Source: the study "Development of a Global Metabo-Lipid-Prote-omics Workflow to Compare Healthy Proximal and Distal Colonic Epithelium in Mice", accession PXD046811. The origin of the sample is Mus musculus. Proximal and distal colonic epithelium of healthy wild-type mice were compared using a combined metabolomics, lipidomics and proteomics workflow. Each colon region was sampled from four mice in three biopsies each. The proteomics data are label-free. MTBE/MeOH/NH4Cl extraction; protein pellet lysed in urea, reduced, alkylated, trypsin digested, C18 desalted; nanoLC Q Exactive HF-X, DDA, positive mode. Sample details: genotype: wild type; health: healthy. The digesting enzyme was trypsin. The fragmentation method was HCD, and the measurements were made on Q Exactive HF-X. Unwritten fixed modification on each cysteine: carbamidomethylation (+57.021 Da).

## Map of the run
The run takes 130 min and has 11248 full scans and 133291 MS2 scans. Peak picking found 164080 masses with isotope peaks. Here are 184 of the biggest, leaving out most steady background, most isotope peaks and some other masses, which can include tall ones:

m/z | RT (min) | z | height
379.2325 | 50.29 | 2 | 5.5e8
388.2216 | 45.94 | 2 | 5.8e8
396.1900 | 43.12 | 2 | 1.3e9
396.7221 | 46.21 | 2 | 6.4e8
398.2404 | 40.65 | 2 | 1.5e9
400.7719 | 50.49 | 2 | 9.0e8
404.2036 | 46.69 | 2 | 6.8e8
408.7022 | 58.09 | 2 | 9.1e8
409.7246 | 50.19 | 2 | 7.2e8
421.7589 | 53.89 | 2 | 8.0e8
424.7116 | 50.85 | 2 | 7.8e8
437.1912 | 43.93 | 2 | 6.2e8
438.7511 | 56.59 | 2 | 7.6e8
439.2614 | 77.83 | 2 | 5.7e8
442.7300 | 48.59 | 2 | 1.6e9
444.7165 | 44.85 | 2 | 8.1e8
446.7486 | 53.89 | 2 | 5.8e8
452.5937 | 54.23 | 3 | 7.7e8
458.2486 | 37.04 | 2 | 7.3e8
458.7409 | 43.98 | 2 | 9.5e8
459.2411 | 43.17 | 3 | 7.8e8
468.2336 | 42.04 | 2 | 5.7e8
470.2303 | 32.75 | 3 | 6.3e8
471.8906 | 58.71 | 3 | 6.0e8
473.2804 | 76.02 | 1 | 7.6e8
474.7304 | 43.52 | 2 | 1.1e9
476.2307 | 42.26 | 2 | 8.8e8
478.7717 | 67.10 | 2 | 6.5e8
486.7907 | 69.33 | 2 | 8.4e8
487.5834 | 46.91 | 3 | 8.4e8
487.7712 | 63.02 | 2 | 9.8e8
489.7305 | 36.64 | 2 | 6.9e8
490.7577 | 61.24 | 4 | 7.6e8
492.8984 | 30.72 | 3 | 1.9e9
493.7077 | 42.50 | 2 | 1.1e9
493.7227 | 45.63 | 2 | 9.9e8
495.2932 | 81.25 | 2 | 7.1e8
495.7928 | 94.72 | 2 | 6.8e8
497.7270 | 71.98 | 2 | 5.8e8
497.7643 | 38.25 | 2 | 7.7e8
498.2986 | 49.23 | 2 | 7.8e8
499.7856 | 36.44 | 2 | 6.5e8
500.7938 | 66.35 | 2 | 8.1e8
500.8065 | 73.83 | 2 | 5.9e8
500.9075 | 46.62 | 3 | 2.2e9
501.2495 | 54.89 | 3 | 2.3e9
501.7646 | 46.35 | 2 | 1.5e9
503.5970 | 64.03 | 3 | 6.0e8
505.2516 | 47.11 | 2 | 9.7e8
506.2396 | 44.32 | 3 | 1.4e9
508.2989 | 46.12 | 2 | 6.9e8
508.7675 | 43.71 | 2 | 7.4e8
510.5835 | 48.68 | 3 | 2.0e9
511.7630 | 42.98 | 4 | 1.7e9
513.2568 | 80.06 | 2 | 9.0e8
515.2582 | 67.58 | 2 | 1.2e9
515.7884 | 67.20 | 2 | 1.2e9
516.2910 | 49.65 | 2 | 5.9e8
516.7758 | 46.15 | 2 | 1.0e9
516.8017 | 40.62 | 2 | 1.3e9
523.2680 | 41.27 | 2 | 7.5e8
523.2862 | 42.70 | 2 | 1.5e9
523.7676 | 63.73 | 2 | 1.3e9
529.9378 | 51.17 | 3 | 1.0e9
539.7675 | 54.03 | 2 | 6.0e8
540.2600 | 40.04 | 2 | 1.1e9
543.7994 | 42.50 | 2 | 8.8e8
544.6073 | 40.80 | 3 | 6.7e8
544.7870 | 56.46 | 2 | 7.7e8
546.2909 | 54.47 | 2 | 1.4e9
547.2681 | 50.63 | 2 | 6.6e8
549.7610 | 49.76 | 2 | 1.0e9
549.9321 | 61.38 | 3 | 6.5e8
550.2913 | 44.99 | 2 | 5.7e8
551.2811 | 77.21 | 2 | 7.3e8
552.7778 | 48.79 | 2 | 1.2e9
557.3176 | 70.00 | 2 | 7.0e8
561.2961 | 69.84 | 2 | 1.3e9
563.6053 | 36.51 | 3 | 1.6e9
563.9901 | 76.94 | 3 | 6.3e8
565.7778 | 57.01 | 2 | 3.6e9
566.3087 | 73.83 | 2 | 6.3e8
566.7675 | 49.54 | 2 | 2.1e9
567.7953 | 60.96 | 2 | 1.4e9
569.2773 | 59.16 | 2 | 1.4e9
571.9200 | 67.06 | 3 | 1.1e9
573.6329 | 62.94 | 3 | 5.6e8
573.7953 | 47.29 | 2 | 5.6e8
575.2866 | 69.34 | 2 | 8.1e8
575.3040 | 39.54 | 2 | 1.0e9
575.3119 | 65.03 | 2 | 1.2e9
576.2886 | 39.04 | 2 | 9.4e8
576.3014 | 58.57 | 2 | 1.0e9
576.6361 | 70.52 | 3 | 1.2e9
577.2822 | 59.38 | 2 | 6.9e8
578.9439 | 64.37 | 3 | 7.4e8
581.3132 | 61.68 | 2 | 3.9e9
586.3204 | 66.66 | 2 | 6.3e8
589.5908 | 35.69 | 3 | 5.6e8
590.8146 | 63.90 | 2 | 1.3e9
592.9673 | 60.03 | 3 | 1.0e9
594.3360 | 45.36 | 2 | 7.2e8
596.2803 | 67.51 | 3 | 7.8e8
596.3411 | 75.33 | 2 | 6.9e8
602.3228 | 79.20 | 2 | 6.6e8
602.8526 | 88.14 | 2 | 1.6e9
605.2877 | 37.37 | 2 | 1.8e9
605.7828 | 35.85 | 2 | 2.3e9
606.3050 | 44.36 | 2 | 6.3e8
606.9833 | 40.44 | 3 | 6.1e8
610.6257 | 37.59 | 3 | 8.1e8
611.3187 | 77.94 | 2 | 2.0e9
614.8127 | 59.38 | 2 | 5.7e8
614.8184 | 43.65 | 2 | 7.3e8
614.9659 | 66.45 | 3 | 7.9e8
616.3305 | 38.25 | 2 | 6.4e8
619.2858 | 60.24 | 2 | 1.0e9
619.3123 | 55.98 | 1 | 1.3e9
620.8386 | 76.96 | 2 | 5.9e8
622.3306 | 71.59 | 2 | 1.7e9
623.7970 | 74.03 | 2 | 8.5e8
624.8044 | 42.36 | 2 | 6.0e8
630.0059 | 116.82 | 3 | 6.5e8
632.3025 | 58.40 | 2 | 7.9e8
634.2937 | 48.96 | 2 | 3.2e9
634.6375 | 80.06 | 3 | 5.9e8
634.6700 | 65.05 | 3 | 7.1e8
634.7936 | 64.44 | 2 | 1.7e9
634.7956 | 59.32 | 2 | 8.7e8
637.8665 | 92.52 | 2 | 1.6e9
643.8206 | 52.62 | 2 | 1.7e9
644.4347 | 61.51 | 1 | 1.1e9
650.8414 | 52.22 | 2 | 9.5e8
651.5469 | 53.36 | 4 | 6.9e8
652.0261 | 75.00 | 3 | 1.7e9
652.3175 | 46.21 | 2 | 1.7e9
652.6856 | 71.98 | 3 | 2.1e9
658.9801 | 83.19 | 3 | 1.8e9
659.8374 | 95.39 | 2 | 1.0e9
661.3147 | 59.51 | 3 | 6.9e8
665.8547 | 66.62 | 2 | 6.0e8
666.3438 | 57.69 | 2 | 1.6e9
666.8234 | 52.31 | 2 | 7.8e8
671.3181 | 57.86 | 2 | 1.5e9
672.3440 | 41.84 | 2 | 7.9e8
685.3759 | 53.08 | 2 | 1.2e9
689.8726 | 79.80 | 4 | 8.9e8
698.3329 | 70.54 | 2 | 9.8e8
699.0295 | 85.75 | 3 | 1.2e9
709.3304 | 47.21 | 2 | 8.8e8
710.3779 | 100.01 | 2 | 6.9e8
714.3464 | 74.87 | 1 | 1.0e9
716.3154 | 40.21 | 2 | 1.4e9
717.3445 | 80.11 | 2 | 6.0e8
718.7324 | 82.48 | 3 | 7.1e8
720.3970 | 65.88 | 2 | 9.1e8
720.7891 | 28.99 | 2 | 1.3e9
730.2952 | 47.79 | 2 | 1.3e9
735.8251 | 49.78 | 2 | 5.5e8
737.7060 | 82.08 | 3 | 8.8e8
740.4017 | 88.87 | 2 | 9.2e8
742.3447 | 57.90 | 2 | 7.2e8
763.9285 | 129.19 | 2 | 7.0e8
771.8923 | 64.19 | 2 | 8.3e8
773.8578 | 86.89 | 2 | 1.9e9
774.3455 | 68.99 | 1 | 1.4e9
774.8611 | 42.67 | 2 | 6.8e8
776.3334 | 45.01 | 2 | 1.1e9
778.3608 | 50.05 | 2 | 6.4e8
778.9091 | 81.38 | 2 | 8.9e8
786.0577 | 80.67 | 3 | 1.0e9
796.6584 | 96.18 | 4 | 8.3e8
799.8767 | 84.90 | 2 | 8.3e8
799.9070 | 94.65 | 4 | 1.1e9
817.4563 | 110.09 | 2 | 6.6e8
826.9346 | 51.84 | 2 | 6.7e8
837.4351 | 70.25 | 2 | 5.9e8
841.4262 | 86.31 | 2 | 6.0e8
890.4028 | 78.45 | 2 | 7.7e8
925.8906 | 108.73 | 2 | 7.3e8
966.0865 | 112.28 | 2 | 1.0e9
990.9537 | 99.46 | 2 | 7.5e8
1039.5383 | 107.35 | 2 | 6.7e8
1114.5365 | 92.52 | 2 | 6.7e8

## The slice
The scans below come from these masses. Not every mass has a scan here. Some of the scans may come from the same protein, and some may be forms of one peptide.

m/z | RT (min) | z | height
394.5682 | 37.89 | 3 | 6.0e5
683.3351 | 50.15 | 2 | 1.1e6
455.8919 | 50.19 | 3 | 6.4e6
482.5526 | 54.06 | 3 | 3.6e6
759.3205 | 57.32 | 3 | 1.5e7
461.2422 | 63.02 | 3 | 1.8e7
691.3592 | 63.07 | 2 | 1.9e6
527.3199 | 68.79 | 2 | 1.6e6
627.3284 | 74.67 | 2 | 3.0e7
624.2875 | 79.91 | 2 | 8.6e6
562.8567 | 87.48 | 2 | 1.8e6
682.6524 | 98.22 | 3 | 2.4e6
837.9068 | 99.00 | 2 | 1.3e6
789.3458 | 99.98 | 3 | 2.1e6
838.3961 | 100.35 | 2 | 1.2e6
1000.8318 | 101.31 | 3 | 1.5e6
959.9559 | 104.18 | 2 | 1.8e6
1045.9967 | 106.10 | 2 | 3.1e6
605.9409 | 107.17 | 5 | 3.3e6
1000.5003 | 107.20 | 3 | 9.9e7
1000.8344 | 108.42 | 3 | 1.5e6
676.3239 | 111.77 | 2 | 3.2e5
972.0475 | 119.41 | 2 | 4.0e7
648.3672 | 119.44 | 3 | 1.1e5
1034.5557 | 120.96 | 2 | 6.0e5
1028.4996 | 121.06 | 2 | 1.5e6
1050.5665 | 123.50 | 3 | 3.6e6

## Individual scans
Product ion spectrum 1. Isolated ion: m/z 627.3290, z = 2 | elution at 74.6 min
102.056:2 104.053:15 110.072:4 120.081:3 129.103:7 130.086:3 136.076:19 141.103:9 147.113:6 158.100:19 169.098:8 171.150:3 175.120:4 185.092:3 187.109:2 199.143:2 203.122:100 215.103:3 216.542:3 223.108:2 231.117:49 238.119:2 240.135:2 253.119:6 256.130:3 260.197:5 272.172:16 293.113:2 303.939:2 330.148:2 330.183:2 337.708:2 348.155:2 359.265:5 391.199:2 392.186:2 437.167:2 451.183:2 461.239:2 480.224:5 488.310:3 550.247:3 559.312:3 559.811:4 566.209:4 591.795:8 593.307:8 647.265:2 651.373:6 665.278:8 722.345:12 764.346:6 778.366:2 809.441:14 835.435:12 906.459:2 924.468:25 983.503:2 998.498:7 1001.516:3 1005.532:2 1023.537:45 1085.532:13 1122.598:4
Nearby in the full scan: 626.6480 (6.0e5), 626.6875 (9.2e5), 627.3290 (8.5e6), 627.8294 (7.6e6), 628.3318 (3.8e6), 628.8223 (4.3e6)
Sequence: MVVDSAYEVIK
Reliability: firm
Other possibilities: none found
From: L-lactate dehydrogenase B chain (Ldhb, P16125)
Fragment annotation: imm. E = 102.056, imm. M = 104.053, y1-H2O = 129.103, y1-NH3 = 130.086, imm. Y = 136.076, y1 = 147.113, int. VV-CO = 171.150, int. VD-CO = 187.109, int. VV = 199.143, a2 = 203.122, int. VD = 215.103, b2 = 231.117, y2 = 260.197, int. YE = 293.113, b3 = 330.183, y3 = 359.265, int. DSAY = 437.167, int. SAYE = 451.183, y4 = 488.310, y5 = 651.373, y7 = 809.441, y8-H2O = 906.459, y8 = 924.468, y9-H2O = 1005.532, y9 = 1023.537, y10 = 1122.598

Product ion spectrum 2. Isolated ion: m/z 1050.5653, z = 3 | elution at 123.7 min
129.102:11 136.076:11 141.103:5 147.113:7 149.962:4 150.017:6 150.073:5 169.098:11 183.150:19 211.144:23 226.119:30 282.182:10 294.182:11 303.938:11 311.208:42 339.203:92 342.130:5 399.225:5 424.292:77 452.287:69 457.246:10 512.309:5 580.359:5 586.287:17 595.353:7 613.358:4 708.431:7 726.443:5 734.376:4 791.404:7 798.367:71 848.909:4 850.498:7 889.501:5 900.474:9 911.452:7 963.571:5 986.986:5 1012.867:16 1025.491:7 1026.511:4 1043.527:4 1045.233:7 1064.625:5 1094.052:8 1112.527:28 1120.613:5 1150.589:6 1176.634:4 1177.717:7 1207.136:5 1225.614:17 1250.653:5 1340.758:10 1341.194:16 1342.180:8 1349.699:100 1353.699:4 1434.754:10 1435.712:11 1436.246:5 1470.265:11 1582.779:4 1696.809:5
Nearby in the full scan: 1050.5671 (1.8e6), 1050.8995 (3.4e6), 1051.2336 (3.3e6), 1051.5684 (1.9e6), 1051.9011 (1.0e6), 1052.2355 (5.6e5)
Sequence: LPAGLPTSLLTLYLDNNKISNIPDEYFK
Reliability: firm
Other possibilities: none found
From: Lumican (Lum, P51885)
Fragment annotation: y1-H2O = 129.102, imm. Y = 136.076, int. PA-CO = 141.103, y1 = 147.113, int. PA = 169.098, a2 = 183.150, b2 = 211.144, int. PAG = 226.119, b3 = 282.182, y2 = 294.182, a4 = 311.208, b4 = 339.203, int. PDE = 342.130, int. LPTS = 399.225, a5 = 424.292, b5 = 452.287, y3 = 457.246, int. PTSLL = 512.309, y4 = 586.287, int. PTSLLT = 613.358, y12²⁺ = 734.376, y13²⁺ = 791.404, y6 = 798.367, y14²⁺ = 848.909, b9 = 850.498, y7 = 911.452, y16²⁺ = 986.986, y27³⁺ = 1012.867, y8 = 1025.491, y17²⁺ = 1043.527, b11 = 1064.625, y18²⁺ = 1094.052, y9 = 1112.527, y19²⁺ = 1150.589, b12 = 1177.717, y20²⁺ = 1207.136, y10 = 1225.614, y21²⁺ = 1250.653, y23-NH3²⁺ = 1341.194, y23²⁺ = 1349.699, y11 = 1353.699, y25²⁺ = 1434.754, y26²⁺ = 1470.265, y14 = 1696.809

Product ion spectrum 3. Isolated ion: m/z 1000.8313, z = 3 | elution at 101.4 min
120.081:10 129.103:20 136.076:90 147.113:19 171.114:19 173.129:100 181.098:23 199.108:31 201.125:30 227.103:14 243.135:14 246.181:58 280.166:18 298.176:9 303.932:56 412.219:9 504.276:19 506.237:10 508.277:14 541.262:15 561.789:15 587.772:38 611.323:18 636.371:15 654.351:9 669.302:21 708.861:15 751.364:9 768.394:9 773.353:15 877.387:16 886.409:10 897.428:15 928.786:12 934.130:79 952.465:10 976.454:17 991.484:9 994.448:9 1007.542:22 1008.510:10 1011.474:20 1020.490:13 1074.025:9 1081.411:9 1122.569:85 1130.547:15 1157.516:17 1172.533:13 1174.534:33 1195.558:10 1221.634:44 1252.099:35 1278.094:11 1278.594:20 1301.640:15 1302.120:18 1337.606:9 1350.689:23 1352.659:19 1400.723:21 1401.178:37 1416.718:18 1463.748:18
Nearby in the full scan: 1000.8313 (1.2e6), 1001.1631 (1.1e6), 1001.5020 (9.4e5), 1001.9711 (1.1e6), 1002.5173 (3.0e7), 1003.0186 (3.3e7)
Sequence: SIPTVNENLENYYLEVN(deam)ELEKFDVK
Reliability: firm
Other possibilities: none found
From: Lumican (Lum, P51885)
Fragment annotation: imm. F = 120.081, y1-H2O = 129.103, imm. Y = 136.076, y1 = 147.113, int. PT-CO = 171.114, a2 = 173.129, int. PT-H2O = 181.098, int. PT = 199.108, b2 = 201.125, int. LE = 243.135, y2 = 246.181, b3-H2O = 280.166, b3 = 298.176, int. PTVN = 412.219, y8²⁺ = 504.276, y4 = 508.277, int. PTVNE = 541.262, y9²⁺ = 561.789, y10²⁺ = 611.323, y5 = 636.371, y23³⁺ = 934.130, y15²⁺ = 952.465, y8 = 1007.542, y9 = 1122.569, y18²⁺ = 1130.547, y10 = 1221.634, y20²⁺ = 1252.099, y21²⁺ = 1301.640, y11 = 1350.689, y12 = 1463.748

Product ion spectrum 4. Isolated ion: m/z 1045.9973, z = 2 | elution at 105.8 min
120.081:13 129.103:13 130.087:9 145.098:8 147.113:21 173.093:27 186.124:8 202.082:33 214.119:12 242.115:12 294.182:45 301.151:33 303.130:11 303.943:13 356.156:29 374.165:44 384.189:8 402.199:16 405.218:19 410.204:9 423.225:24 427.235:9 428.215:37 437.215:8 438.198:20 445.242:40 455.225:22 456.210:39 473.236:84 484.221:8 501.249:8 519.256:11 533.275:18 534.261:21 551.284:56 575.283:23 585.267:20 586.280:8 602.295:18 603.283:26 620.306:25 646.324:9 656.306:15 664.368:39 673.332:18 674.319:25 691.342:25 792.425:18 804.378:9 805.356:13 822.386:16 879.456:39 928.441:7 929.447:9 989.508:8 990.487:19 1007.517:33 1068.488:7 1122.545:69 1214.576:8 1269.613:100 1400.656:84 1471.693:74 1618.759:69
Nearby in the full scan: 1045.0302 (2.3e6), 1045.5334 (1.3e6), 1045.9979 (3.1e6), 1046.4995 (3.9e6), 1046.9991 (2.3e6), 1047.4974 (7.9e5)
Sequence: ATSNVFAMFDQSQIQEFK
Reliability: firm
Other possibilities: none found
From: Myosin regulatory light polypeptide 9 (Myl9, Q9CQ19) (or a close relative)
Fragment annotation: imm. F = 120.081, y1-H2O = 129.103, y1-NH3 = 130.087, a2 = 145.098, y1 = 147.113, b2 = 173.093, int. NV-CO = 186.124, int. SN = 202.082, int. NV = 214.119, b3-H2O = 242.115, y2 = 294.182, int. SNV = 301.151, int. TSN = 303.130, b4-H2O = 356.156, b4 = 374.165, int. TSNV = 402.199, y3-H2O = 405.218, y3 = 423.225, a5 = 445.242, b5-H2O = 455.225, b5-NH3 = 456.210, b5 = 473.236, y4-H2O = 533.275, y4-NH3 = 534.261, y4 = 551.284, b6-H2O = 602.295, b6-NH3 = 603.283, b6 = 620.306, y5 = 664.368, b7-H2O = 673.332, b7-NH3 = 674.319, b7 = 691.342, y6 = 792.425, b8-H2O = 804.378, b8-NH3 = 805.356, b8 = 822.386, y7 = 879.456, y8-H2O = 989.508, y8-NH3 = 990.487, y8 = 1007.517, y9 = 1122.545, y10 = 1269.613, y11 = 1400.656, y12 = 1471.693, y13 = 1618.759

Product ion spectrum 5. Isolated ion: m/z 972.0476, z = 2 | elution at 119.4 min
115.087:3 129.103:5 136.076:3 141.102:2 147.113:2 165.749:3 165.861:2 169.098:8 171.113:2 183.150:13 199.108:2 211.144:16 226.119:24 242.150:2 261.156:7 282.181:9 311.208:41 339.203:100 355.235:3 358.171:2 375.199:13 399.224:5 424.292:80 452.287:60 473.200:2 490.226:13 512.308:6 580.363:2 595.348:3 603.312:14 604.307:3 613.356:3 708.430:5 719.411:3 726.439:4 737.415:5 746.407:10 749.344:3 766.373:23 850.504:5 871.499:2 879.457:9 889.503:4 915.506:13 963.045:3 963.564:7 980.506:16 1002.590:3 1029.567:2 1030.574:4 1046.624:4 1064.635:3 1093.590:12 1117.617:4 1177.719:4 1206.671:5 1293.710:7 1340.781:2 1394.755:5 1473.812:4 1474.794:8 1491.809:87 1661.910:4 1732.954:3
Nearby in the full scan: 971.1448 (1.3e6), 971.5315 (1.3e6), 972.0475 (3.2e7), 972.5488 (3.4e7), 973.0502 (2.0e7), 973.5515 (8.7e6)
Against scan 2, the neutral mass is about 1206.59 Da lighter. Recurring here: scan 2's b2, b3, b4, b5, b9, b11, b12 and y1. Moved by the same mass, divided by the ion's charge: scan 2's y14 to 490.226 (y4 here), y23²⁺ to 746.407 (y13²⁺ here).
Sequence: LPAGLPTSLLTLYLDNNK
Reliability: firm
Other possibilities: none found
From: Lumican (Lum, P51885)
Fragment annotation: y1-H2O = 129.103, imm. Y = 136.076, int. PA-CO = 141.102, y1 = 147.113, int. PA = 169.098, int. GL = 171.113, a2 = 183.150, int. PT = 199.108, b2 = 211.144, int. PAG = 226.119, int. AGL = 242.150, y2 = 261.156, b3 = 282.181, a4 = 311.208, b4 = 339.203, y3-NH3 = 358.171, y3 = 375.199, int. LPTS = 399.224, a5 = 424.292, b5 = 452.287, y4-NH3 = 473.200, y4 = 490.226, int. PTSLL = 512.308, y5 = 603.312, int. PTSLLT = 613.356, b8-H2O = 719.411, b8 = 737.415, y13²⁺ = 746.407, y6-NH3 = 749.344, y6 = 766.373, b9 = 850.504, y7 = 879.457, y17²⁺ = 915.506, parent-H2O²⁺ = 963.045, y8 = 980.506, b11-H2O = 1046.624, b11 = 1064.635, y9 = 1093.590, b12 = 1177.719, y10 = 1206.671, y11 = 1293.710, b13 = 1340.781, y12 = 1394.755, y13 = 1491.809, y15 = 1661.910, y16 = 1732.954

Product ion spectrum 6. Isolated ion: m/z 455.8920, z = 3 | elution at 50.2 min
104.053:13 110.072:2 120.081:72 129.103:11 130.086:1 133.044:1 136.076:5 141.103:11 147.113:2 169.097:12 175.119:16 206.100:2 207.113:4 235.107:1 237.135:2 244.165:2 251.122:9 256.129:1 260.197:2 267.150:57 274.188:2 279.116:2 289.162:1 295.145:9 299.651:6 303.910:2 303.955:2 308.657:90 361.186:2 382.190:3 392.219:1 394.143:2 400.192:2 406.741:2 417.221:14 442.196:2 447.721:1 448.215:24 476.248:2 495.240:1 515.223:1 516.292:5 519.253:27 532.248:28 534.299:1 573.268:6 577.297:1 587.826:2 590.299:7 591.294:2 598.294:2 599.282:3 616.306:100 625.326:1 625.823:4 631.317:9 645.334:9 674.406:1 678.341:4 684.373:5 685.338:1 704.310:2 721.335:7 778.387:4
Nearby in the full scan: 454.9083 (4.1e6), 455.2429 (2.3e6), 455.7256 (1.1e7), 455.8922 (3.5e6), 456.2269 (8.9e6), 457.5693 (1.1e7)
Sequence: KEAFNMIDQNR
Reliability: firm
Other possibilities: none found
From: Myosin regulatory light polypeptide 9 (Myl9, Q9CQ19) (or a close relative)
Fragment annotation: imm. M = 104.053, imm. F = 120.081, y1 = 175.119, y2 = 289.162, y3-NH3 = 400.192, y3 = 417.221, b4 = 476.248, y4-NH3 = 515.223, y4 = 532.248, b5-NH3 = 573.268, b5 = 590.299, y5 = 645.334, b6-NH3 = 704.310, b6 = 721.335

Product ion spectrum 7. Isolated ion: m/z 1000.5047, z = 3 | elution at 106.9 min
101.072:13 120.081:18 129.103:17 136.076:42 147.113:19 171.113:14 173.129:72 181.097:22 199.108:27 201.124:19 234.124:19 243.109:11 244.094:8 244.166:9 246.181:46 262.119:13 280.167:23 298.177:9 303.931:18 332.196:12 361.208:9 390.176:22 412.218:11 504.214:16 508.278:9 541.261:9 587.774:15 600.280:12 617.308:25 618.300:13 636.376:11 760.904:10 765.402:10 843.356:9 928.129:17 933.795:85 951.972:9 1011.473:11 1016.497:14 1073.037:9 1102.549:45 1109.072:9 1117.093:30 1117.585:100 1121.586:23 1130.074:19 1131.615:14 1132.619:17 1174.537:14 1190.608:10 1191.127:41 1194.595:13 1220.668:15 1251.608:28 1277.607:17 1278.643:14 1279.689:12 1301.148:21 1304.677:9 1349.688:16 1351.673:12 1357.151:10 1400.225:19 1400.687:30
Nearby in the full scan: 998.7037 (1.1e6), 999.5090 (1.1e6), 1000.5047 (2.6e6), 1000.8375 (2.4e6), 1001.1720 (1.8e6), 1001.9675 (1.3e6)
Against scan 3, this peptide measures about 0.98 Da lighter. Recurring here: that scan's b2, b3, y1, y2, y4 and y5. Shifted by that mass, divided by the ion's charge: scan 3's y9 to 1121.586, y10 to 1220.668, y11 to 1349.688, y15²⁺ to 951.972, y18²⁺ to 1130.074.
Sequence: SIPTVNENLENYYLEVNELEKFDVK
Reliability: firm
Other possibilities: none found
From: Lumican (Lum, P51885)
Fragment annotation: imm. F = 120.081, y1-H2O = 129.103, imm. Y = 136.076, y1 = 147.113, a2 = 173.129, b2 = 201.124, y2 = 246.181, b3-H2O = 280.167, b3 = 298.177, y3 = 361.208, int. PTVN = 412.218, y4 = 508.278, int. PTVNE = 541.261, y5 = 636.376, y6 = 765.402, y23³⁺ = 933.795, y15²⁺ = 951.972, y16²⁺ = 1016.497, y17²⁺ = 1073.037, y9 = 1121.586, y18²⁺ = 1130.074, y19²⁺ = 1194.595, y10 = 1220.668, y20²⁺ = 1251.608, y21²⁺ = 1301.148, y11 = 1349.688, y22²⁺ = 1351.673

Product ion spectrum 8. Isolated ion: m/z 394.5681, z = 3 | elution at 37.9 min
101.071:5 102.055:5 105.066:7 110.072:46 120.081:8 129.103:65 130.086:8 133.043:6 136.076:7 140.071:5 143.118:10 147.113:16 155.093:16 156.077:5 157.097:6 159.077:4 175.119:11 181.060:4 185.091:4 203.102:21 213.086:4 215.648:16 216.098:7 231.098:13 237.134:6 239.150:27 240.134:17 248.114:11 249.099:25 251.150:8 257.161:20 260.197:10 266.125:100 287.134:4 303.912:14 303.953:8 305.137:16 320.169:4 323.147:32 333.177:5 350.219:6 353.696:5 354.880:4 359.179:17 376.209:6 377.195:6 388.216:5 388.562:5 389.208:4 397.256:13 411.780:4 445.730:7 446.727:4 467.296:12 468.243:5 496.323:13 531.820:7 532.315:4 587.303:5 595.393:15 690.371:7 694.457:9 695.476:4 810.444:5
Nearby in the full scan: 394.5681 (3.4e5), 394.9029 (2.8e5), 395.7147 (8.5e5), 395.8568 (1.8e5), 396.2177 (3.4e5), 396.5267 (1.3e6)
Sequence: TEEKVVVHLK
Reliability: firm
Other possibilities: none found
From: Dipeptidyl peptidase 1 (Ctsc, P97821)
Fragment annotation: imm. E = 102.055, imm. H = 110.072, y1-H2O = 129.103, y1-NH3 = 130.086, y1 = 147.113, a2 = 203.102, b2-H2O = 213.086, b2 = 231.098, y2 = 260.197, int. VHL = 350.219, parent-H2O³⁺ = 388.562, y3 = 397.256, y7²⁺ = 411.780, y8-H2O²⁺ = 467.296, y4 = 496.323, y9-H2O²⁺ = 531.820, y9-NH3²⁺ = 532.315, b5 = 587.303, y5 = 595.393, y6 = 694.457

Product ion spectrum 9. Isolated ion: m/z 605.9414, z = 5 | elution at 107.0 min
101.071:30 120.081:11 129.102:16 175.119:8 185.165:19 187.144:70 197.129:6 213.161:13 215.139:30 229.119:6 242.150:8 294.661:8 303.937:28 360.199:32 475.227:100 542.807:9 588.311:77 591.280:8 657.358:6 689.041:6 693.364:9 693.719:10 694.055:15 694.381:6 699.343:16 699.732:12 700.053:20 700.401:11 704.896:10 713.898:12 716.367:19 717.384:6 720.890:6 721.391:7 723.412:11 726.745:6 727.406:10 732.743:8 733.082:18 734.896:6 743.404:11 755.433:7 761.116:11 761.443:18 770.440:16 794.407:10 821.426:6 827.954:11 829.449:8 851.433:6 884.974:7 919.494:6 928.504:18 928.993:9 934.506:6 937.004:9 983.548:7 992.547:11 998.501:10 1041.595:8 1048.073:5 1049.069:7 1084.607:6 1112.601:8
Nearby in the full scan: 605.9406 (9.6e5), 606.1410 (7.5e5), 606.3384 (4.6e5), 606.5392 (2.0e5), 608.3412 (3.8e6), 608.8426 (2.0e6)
Sequence: TIEDLRN(deam)KILTATVDNANVLLQIDNAR picked at isotope +1
Reliability: tentative
Other possibilities: TIEELQNKILTATVDNANILLQIDNAR picked at isotope +2 (speculative); TIEDLRNKILTATVDNANVLLQIDNAR picked at isotope +2 (speculative)
From: Keratin, type I cytoskeletal 14 (KRT14, P02533, Homo sapiens) (or a close relative), a common contaminant, if the peptide is right
Fragment annotation (best match): imm. Q = 101.071, y1 = 175.119, int. VL-CO = 185.165, a2 = 187.144, b2-H2O = 197.129, int. VL = 213.161, b2 = 215.139, int. DL = 229.119, int. LQ = 242.150, y5²⁺ = 294.661, y3 = 360.199, y4 = 475.227, b9²⁺ = 542.807, y5 = 588.311, y6-NH3 = 699.343, y6 = 716.367, b13-NH3²⁺ = 727.406, b20³⁺ = 732.743, b20³⁺+i = 733.082, b21³⁺ = 770.440, y7 = 829.449, y9 = 1041.595, b9 = 1084.607

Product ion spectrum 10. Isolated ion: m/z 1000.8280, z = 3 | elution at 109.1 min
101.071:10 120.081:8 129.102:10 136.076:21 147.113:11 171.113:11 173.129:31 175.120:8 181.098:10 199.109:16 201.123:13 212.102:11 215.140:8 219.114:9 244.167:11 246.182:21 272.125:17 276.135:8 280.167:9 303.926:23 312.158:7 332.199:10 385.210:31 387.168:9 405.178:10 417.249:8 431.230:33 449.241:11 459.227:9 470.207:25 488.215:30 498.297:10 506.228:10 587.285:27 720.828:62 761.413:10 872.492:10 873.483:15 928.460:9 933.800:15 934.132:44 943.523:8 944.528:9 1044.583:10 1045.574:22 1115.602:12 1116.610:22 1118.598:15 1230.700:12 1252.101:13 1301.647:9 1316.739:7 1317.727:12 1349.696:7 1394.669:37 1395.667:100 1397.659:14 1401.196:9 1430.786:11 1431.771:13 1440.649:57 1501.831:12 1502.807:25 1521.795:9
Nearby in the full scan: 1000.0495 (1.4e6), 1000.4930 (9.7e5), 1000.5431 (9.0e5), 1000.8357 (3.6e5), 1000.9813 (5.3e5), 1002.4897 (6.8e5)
Sequence: SIPTVNENLEN(deam)YYLEVNELEKFDVK
Reliability: speculative
Other possibilities: SIPTVN(deam)ENLENYYLEVNELEKFDVK (speculative); SIPTVNEN(deam)LENYYLEVNELEKFDVK (speculative)
From: Lumican (Lum, P51885), if the peptide is right
Fragment annotation (best match): imm. F = 120.081, y1-H2O = 129.102, imm. Y = 136.076, y1 = 147.113, a2 = 173.129, b2 = 201.123, y2 = 246.182, b3-H2O = 280.167, b5 = 498.297, y23³⁺ = 934.132, y20²⁺ = 1252.101, y21²⁺ = 1301.647, y11 = 1349.696

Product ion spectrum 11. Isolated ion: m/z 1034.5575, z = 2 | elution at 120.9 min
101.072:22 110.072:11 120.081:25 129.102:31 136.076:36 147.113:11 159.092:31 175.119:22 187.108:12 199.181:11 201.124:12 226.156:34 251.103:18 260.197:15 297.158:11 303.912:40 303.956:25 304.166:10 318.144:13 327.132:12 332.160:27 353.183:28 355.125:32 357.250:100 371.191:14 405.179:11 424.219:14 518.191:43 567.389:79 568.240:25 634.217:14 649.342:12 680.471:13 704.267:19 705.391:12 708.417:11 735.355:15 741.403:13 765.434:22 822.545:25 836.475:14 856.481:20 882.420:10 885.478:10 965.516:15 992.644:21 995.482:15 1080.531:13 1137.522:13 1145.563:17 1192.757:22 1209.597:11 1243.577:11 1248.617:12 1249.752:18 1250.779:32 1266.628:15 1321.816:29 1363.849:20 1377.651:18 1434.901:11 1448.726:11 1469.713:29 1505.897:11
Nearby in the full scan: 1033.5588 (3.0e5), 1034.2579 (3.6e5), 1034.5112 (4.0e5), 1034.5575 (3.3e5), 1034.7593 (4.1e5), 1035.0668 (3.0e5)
Sequence: GTDECAIESIAVAAIPIPKL
Reliability: good
Other possibilities: none found
From: Dipeptidyl peptidase 1 (Ctsc, P97821)
Fragment annotation: y2 = 260.197, y3 = 357.250, y5 = 567.389, b6 = 634.217, y6 = 680.471, y8 = 822.545, y10 = 992.644, y12 = 1192.757, y13 = 1321.816, y14 = 1434.901

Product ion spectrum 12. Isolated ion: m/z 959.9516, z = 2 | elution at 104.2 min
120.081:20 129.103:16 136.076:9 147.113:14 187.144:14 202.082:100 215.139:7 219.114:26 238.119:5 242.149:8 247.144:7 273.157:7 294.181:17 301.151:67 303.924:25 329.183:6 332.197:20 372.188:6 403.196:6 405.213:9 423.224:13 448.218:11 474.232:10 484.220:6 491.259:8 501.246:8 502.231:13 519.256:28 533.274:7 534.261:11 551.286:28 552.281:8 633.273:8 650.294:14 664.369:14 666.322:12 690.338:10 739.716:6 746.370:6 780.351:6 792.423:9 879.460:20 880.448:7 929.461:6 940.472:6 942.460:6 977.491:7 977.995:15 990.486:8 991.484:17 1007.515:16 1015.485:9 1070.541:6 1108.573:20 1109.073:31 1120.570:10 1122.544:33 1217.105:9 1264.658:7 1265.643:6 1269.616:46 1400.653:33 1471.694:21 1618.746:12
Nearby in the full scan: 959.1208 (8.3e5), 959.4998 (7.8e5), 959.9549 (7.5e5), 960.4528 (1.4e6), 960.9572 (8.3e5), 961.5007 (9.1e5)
Relative to scan 4, this peptide measures about 172.09 Da lighter. The peaks in common include scan 4's y6, y7, y8, y9, y10, y11, y12 and y13. Shifted by that mass: that scan's b5 to 301.151 (b3 here), b6 to 448.218 (b4 here), b7 to 519.256 (b5 here), b8 to 650.294 (b6 here).
Sequence: SNVFAMFDQSQIQEFK
Reliability: firm
Other possibilities: none found
From: Myosin regulatory light polypeptide 9 (Myl9, Q9CQ19) (or a close relative)
Fragment annotation: imm. F = 120.081, y1-H2O = 129.103, y1 = 147.113, b2 = 202.082, int. FA = 219.114, int. QI = 242.149, int. VF = 247.144, a3 = 273.157, y2 = 294.181, b3 = 301.151, int. SQI = 329.183, y3-H2O = 405.213, y3 = 423.224, b4 = 448.218, a5 = 491.259, b5-H2O = 501.246, b5-NH3 = 502.231, b5 = 519.256, y4-H2O = 533.274, y4-NH3 = 534.261, y4 = 551.286, b6-NH3 = 633.273, b6 = 650.294, y5 = 664.369, b7-NH3 = 780.351, y6 = 792.423, y7 = 879.460, y8-NH3 = 990.486, y8 = 1007.515, y9 = 1122.544, y10 = 1269.616, y11 = 1400.653, y12 = 1471.694, y13 = 1618.746

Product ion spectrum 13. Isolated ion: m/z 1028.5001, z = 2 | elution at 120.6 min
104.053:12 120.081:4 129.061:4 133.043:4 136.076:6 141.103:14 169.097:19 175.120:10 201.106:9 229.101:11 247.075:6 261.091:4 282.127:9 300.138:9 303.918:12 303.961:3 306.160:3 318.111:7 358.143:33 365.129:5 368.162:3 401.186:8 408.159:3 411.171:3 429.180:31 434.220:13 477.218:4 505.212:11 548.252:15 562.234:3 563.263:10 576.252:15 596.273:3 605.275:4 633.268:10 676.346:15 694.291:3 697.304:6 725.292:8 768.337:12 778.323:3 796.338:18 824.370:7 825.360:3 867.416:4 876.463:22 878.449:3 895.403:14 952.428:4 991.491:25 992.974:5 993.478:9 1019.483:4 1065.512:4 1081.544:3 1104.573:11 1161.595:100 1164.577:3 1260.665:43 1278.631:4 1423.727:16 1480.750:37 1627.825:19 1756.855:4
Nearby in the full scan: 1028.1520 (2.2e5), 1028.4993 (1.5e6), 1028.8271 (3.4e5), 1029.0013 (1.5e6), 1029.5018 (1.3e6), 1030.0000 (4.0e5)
Sequence: APMEFGYVGIDSILEQMR
Reliability: firm
Other possibilities: none found
From: Septin-9 (Septin9, Q80UG5)
Fragment annotation: imm. M = 104.053, imm. F = 120.081, imm. Y = 136.076, a2 = 141.103, b2 = 169.097, y1 = 175.120, int. PM-CO = 201.106, int. PM = 229.101, int. ME = 261.091, b3-H2O = 282.127, b3 = 300.138, y2 = 306.160, int. PME = 358.143, int. FGY = 368.162, a4 = 401.186, int. MEF = 408.159, b4-H2O = 411.171, b4 = 429.180, y3 = 434.220, int. PMEF = 505.212, a5 = 548.252, int. PMEFG = 562.234, y4 = 563.263, b5 = 576.252, a6 = 605.275, b6 = 633.268, y5 = 676.346, a7 = 768.337, b7-H2O = 778.323, b7 = 796.338, y7 = 876.463, b8 = 895.403, b9 = 952.428, y8 = 991.491, y17²⁺ = 992.974, y17²⁺+i = 993.478, b10 = 1065.512, y9 = 1104.573, y10 = 1161.595, y11 = 1260.665, y12 = 1423.727, y13 = 1480.750, y14 = 1627.825, y15 = 1756.855

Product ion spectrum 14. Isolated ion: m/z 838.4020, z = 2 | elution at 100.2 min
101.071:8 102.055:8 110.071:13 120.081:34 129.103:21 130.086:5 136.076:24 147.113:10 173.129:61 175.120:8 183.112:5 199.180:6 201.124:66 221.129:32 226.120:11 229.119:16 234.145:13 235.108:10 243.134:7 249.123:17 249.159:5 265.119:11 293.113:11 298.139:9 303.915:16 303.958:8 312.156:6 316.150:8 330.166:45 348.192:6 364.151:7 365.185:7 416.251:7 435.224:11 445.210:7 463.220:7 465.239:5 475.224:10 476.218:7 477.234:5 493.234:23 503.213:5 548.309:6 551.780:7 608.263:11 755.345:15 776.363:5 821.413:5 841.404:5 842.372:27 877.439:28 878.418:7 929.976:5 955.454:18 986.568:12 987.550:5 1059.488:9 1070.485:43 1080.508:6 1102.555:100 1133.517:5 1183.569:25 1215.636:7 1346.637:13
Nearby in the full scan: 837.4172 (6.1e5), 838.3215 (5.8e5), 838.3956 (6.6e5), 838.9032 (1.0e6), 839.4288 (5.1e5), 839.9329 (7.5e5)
Sequence: SLEYLDLSFN(deam)QMSK
Reliability: good
Other possibilities: SLEYLDLSFNQ(deam)MSK (speculative)
From: Lumican (Lum, P51885)
Fragment annotation (best match): imm. Q = 101.071, imm. E = 102.055, imm. F = 120.081, y1-H2O = 129.103, y1-NH3 = 130.086, imm. Y = 136.076, y1 = 147.113, a2 = 173.129, b2-H2O = 183.112, b2 = 201.124, int. LD = 229.119, y2 = 234.145, int. SF = 235.108, int. LE = 243.134, int. EY-CO = 265.119, int. EY = 293.113, int. DLS-H2O = 298.139, b3-H2O = 312.156, int. DLS = 316.150, b3 = 330.166, int. LSF = 348.192, y3 = 365.185, int. DLSF = 463.220, a4 = 465.239, b4-H2O = 475.224, y4-NH3 = 476.218, b4 = 493.234, y6 = 755.345, y7 = 842.372, y8 = 955.454, y9 = 1070.485, y11 = 1346.637

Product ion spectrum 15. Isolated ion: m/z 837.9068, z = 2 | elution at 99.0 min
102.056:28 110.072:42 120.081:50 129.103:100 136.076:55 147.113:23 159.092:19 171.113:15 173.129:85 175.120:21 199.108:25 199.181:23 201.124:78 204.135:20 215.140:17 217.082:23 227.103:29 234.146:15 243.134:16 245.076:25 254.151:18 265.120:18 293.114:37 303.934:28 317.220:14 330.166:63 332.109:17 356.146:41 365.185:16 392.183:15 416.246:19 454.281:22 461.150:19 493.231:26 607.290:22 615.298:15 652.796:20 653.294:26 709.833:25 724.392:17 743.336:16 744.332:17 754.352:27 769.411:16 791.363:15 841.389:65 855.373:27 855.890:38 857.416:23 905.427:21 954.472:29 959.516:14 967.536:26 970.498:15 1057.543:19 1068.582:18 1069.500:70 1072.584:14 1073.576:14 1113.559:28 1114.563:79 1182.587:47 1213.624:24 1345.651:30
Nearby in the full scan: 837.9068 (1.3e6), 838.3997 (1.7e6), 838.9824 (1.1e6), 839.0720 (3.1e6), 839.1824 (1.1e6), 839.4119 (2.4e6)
Relative to scan 14, this peptide measures about 0.99 Da lighter. The peaks in common include that scan's b2, b3, b4, y1, y2 and y3. Shifted by that mass: scan 14's y6 to 754.352, y7 to 841.389, y8 to 954.472, y9 to 1069.500, y11 to 1345.651.
Sequence: SLEYLDLSFNQMSK
Reliability: firm
Other possibilities: none found
From: Lumican (Lum, P51885)
Fragment annotation: imm. E = 102.056, imm. F = 120.081, y1-H2O = 129.103, imm. Y = 136.076, y1 = 147.113, a2 = 173.129, b2 = 201.124, y2 = 234.146, b3 = 330.166, y3 = 365.185, int. YLD = 392.183, b4 = 493.231, y5 = 607.290, y6 = 754.352, y7 = 841.389, y8 = 954.472, y9 = 1069.500, b10 = 1182.587, y11 = 1345.651
Likely interfering peptide: KMGEDMHTIGFGIYEVPEELTGQTNIHLGK, charge 4, m/z 836.91; its peaks: y2 = 204.135, y3 = 317.220, y4 = 454.281, y9 = 967.536, y10 = 1068.582

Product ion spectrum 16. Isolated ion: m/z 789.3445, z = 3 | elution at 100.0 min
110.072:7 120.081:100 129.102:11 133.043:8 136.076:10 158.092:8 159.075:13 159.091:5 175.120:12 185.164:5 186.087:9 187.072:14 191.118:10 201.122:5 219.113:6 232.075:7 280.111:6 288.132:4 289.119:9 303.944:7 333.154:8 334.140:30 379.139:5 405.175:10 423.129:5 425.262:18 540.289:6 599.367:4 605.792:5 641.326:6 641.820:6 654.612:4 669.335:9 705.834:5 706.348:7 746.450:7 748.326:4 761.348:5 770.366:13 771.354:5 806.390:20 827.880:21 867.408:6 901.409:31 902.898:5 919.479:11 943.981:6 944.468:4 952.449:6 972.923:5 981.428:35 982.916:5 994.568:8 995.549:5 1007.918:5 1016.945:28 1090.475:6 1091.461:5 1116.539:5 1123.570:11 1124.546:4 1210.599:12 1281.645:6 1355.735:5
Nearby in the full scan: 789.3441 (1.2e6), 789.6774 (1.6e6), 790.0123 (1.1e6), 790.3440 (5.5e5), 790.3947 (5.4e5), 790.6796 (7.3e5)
Sequence: N(deam)AFACFDEEASGFIHEDHLR
Reliability: good
Other possibilities: none found
From: Myosin regulatory light polypeptide 9 (Myl9, Q9CQ19)
Fragment annotation: imm. H = 110.072, imm. F = 120.081, imm. C(cam) = 133.043, y1-NH3 = 158.092, a2 = 159.075, y1 = 175.120, b2 = 187.072, int. AF-CO = 191.118, int. AF = 219.113, int. AC = 232.075, b3 = 334.140, b4 = 405.175, y3 = 425.262, y4 = 540.289, y11²⁺ = 641.326, y5 = 669.335, y12²⁺ = 705.834, y13-H2O²⁺ = 761.348, y13²⁺ = 770.366, y6 = 806.390, y14²⁺ = 827.880, y15²⁺ = 901.409, y7 = 919.479, y16-NH3²⁺ = 972.923, y16²⁺ = 981.428, y17²⁺ = 1016.945, y18²⁺ = 1090.475, y9 = 1123.570, y10 = 1210.599, y11 = 1281.645

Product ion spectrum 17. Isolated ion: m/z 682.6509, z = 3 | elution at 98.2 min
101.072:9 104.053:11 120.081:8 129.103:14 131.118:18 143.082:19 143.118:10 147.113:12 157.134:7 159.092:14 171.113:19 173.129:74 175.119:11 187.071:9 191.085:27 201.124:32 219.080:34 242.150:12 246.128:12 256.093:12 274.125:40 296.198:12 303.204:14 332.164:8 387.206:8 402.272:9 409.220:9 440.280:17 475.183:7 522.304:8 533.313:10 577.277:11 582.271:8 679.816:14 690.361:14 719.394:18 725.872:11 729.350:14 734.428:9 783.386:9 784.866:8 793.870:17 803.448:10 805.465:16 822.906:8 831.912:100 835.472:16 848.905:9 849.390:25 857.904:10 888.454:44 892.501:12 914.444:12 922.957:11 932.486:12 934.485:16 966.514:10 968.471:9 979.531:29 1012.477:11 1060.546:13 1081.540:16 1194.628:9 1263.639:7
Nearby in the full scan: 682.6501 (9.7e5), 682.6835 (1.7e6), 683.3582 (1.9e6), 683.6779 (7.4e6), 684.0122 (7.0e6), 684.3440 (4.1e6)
Sequence: SMIQEVDEDFDSKLSFR
Reliability: good
Other possibilities: none found
From: EF-hand domain-containing protein D2 (Efhd2, Q9D8Y0)
Fragment annotation: imm. Q = 101.072, imm. M = 104.053, imm. F = 120.081, y1 = 175.119, a2 = 191.085, b2 = 219.080, b3 = 332.164, y3 = 409.220, y4 = 522.304, y11²⁺ = 679.816, y12²⁺ = 729.350, y13-H2O²⁺ = 784.866, y13²⁺ = 793.870, y14-NH3²⁺ = 849.390, y14²⁺ = 857.904, y15²⁺ = 914.444
Likely interfering peptide: SLMVDHVTEVSQWMVGVK, charge 3, m/z 682.35; its peaks: y1 = 147.113, b2 = 201.124, y3 = 303.204, y4 = 402.272, y5 = 533.313, y6 = 719.394, y8 = 934.485, b9 = 1012.477, y11 = 1263.639

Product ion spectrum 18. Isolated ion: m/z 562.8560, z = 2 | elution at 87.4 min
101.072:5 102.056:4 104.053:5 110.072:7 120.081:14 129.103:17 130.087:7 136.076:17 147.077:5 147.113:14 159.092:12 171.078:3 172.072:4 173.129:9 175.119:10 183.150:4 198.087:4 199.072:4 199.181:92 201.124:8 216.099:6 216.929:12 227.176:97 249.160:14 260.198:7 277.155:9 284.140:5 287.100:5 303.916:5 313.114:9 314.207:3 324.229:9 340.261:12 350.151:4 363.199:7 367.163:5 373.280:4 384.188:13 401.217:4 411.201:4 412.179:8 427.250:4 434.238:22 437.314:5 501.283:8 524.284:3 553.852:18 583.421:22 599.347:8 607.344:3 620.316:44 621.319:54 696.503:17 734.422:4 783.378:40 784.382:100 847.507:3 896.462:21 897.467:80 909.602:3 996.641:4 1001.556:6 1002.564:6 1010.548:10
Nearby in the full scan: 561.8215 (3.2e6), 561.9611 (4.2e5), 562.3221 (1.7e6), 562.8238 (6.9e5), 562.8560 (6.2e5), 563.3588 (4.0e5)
Sequence: QSNVLPIIIK
Reliability: firm
Other possibilities: none found
From: Translation initiation factor IF-2, mitochondrial (Mtif2, Q91YJ5)
Fragment annotation: a1 = 101.072, y1-H2O = 129.103, y1-NH3 = 130.087, y1 = 147.113, b2-H2O = 198.087, b2-NH3 = 199.072, b2 = 216.099, y2 = 260.198, b3-NH3 = 313.114, y3 = 373.280, b4-H2O = 411.201, b4-NH3 = 412.179, b5-H2O = 524.284, parent-H2O²⁺ = 553.852, y5 = 583.421, y6 = 696.503, b7-H2O = 734.422, b8-H2O = 847.507, y8 = 909.602, y9 = 996.641
Likely interfering peptide: LLIYWASTR, charge 2, m/z 561.82; its peaks: y1 = 175.119, b2 = 227.176, b3 = 340.261, y3 = 363.199, y4 = 434.238, y5 = 620.316, y6 = 783.378, y7 = 896.462

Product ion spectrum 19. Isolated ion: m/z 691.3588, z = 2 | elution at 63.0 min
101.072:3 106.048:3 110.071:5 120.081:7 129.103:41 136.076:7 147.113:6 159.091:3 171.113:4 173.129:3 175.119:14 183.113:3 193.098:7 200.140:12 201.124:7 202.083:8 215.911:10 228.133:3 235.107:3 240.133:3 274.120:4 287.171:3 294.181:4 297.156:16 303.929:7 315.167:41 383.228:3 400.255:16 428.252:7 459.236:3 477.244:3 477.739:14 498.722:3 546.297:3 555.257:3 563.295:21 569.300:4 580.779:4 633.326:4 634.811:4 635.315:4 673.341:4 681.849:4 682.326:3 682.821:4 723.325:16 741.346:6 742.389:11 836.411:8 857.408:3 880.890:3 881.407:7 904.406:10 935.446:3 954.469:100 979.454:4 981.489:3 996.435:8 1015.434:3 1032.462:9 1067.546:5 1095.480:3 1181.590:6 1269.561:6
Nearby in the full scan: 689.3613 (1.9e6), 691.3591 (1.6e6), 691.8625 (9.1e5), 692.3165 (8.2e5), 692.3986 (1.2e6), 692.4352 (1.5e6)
Sequence: ISNIPDEYFKR
Reliability: firm
Other possibilities: none found
From: Lumican (Lum, P51885)
Fragment annotation: imm. F = 120.081, imm. Y = 136.076, a2 = 173.129, y1 = 175.119, b2-H2O = 183.113, int. NI-CO = 200.140, b2 = 201.124, int. SN = 202.083, int. NI = 228.133, a3 = 287.171, b3-H2O = 297.156, b3 = 315.167, a4 = 400.255, b4 = 428.252, y7²⁺ = 477.739, y10²⁺ = 634.811, y10²⁺+i = 635.315, y5 = 742.389, y6 = 857.408, y7 = 954.469, y8 = 1067.546, y9 = 1181.590

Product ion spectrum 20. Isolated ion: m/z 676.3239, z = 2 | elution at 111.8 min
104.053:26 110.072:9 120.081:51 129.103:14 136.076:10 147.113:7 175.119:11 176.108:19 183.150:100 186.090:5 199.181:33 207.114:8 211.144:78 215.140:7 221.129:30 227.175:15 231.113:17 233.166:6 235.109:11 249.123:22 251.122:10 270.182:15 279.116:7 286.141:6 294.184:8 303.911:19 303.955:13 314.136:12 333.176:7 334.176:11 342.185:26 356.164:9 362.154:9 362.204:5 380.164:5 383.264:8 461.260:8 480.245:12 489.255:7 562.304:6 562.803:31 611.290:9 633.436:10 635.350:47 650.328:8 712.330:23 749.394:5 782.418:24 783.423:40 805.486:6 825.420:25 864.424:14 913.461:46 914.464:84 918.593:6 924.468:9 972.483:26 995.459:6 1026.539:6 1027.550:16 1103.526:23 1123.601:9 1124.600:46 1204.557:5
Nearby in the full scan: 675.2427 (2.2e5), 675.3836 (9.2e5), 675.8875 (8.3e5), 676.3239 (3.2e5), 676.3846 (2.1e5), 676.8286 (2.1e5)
Sequence: FTMFLTMFGEK
Reliability: firm
Other possibilities: none found
From: Myosin regulatory light polypeptide 9 (Myl9, Q9CQ19) (or a close relative)
Fragment annotation: imm. M = 104.053, imm. F = 120.081, y1-H2O = 129.103, y1 = 147.113, a2 = 221.129, b2-H2O = 231.113, b2 = 249.123, y3 = 333.176, b3-H2O = 362.154, int. FLT = 362.204, b3 = 380.164, y4 = 480.245, y5 = 611.290, y6 = 712.330, y7 = 825.420, y8 = 972.483, y9 = 1103.526, y10 = 1204.557

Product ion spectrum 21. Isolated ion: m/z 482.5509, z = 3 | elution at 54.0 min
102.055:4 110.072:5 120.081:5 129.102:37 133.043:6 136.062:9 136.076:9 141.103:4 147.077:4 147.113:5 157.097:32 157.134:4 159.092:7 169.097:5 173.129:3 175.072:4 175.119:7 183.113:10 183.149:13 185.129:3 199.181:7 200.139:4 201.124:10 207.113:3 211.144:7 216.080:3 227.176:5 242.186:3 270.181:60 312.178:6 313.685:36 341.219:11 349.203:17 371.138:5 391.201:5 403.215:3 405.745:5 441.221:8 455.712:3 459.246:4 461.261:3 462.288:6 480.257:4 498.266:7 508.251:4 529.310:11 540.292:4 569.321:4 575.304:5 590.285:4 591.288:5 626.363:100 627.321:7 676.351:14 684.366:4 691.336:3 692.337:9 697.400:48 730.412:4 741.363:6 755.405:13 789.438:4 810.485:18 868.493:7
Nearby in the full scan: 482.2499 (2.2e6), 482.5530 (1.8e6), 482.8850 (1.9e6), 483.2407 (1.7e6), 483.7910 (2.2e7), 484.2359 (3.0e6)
Sequence: QVCMWNSVEHR
Reliability: good
Other possibilities: none found
From: Echinoderm microtubule-associated protein-like 4 (Eml4, Q3UMY5)
Fragment annotation: imm. E = 102.055, imm. H = 110.072, imm. C(cam) = 133.043, imm. W = 159.092, y1 = 175.119, a2 = 200.139, y2 = 312.178, b3-NH3 = 371.138, y3 = 441.221, y7-NH3²⁺ = 455.712, y4 = 540.292, y5 = 627.321, y6 = 741.363

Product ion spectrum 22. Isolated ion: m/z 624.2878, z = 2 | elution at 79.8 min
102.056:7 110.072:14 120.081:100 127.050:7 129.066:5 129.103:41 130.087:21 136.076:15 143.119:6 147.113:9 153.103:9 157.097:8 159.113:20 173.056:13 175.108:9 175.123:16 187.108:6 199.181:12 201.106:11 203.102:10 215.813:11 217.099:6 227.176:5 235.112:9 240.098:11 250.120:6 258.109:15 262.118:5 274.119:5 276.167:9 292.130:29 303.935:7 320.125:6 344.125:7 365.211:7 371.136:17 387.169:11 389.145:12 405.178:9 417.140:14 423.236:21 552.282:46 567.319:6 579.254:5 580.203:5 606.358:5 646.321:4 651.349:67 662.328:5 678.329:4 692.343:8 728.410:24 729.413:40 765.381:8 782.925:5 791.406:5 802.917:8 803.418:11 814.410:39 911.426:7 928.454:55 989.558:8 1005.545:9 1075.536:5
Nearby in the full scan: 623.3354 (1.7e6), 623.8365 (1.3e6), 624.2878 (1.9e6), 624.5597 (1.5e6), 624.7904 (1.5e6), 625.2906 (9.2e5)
Sequence: GN(deam)FNYVEFTR
Reliability: firm
Other possibilities: none found
From: Myosin regulatory light polypeptide 9 (Myl9, Q9CQ19)
Fragment annotation: imm. E = 102.056, imm. F = 120.081, imm. Y = 136.076, b2 = 173.056, int. FN = 262.118, y2 = 276.167, a3 = 292.130, b3 = 320.125, b4-NH3 = 417.140, y3 = 423.236, y4 = 552.282, b5-NH3 = 580.203, y5 = 651.349, y6 = 814.410, y7-NH3 = 911.426, y7 = 928.454

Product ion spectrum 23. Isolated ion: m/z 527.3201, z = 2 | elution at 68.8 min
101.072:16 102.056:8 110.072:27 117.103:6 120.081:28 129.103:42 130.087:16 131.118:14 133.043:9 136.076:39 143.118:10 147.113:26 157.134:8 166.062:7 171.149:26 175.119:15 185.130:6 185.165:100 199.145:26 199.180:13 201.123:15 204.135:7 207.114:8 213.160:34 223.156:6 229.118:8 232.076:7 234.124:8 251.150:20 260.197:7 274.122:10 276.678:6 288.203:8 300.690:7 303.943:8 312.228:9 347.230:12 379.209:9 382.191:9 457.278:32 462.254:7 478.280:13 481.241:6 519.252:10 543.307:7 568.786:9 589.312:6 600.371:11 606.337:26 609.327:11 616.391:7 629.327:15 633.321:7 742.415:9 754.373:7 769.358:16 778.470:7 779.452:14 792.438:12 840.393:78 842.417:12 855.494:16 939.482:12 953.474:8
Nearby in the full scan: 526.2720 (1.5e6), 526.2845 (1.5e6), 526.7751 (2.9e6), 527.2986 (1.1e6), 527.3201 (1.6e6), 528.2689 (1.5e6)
Sequence: VVLLGDPGVGK
Reliability: firm
Other possibilities: none found
From: GTP-binding protein REM 1 (Rem1, O35929)
Fragment annotation: y1-H2O = 129.103, y1-NH3 = 130.087, y1 = 147.113, a2 = 171.149, b2 = 199.145, y2 = 204.135, b3 = 312.228, y5 = 457.278, y7 = 629.327, y8 = 742.415, y9 = 855.494

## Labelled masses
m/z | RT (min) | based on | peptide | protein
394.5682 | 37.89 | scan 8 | TEEKVVVHLK | Ctsc
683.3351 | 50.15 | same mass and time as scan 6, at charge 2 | KEAFNMIDQNR | Myl9 (or a close relative)
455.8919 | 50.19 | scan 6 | KEAFNMIDQNR | Myl9 (or a close relative)
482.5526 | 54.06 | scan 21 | QVCMWNSVEHR | Eml4
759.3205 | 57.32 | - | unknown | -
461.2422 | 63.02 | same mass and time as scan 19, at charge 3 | ISNIPDEYFKR | Lum
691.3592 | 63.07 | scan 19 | ISNIPDEYFKR | Lum
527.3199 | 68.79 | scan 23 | VVLLGDPGVGK | Rem1
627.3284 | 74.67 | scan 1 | MVVDSAYEVIK | Ldhb
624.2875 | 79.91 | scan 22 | GN(deam)FNYVEFTR | Myl9
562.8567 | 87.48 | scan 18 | QSNVLPIIIK | Mtif2
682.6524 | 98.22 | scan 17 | SMIQEVDEDFDSKLSFR | Efhd2
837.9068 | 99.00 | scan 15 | SLEYLDLSFNQMSK | Lum
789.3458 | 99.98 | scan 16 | N(deam)AFACFDEEASGFIHEDHLR | Myl9
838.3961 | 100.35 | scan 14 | SLEYLDLSFN(deam)QMSK (site uncertain) | Lum
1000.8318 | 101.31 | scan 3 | SIPTVNENLENYYLEVN(deam)ELEKFDVK | Lum
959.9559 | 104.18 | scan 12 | SNVFAMFDQSQIQEFK | Myl9 (or a close relative)
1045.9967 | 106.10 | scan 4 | ATSNVFAMFDQSQIQEFK | Myl9 (or a close relative)
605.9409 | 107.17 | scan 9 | TIEDLRN(deam)KILTATVDNANVLLQIDNAR picked at isotope +1 (only a guess) | KRT14 of Homo sapiens (or a close relative), a contaminant, if the peptide is right
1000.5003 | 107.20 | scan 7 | SIPTVNENLENYYLEVNELEKFDVK | Lum
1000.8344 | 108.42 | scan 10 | SIPTVNENLEN(deam)YYLEVNELEKFDVK (only a guess) | Lum, if the peptide is right
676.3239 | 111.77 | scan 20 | FTMFLTMFGEK | Myl9 (or a close relative)
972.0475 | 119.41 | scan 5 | LPAGLPTSLLTLYLDNNK | Lum
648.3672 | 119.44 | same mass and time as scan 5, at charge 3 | LPAGLPTSLLTLYLDNNK | Lum
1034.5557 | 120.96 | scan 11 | GTDECAIESIAVAAIPIPKL | Ctsc
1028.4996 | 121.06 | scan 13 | APMEFGYVGIDSILEQMR | Septin9
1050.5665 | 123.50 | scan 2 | LPAGLPTSLLTLYLDNNKISNIPDEYFK | Lum

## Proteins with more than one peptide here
- Scans 2, 3, 5, 7, 14, 15 and 19: 5 peptides of Lumican (Lum, P51885). These scans cover residues 185-227 and 268-292 of its 338 residues. Scan 10 may belong here too.
- Scans 4, 6, 12, 16, 20 and 22: 6 peptides of Myosin regulatory light polypeptide 9 (Myl9, Q9CQ19). These scans cover residues 18-45, 83-93, 105-124 and 152-161 of its 172 residues. 4 of the peptides could also come from a close relative.
- Scans 8 and 11: 2 peptides of Dipeptidyl peptidase 1 (Ctsc, P97821). These scans cover residues 60-69 and 443-462 of its 462 residues.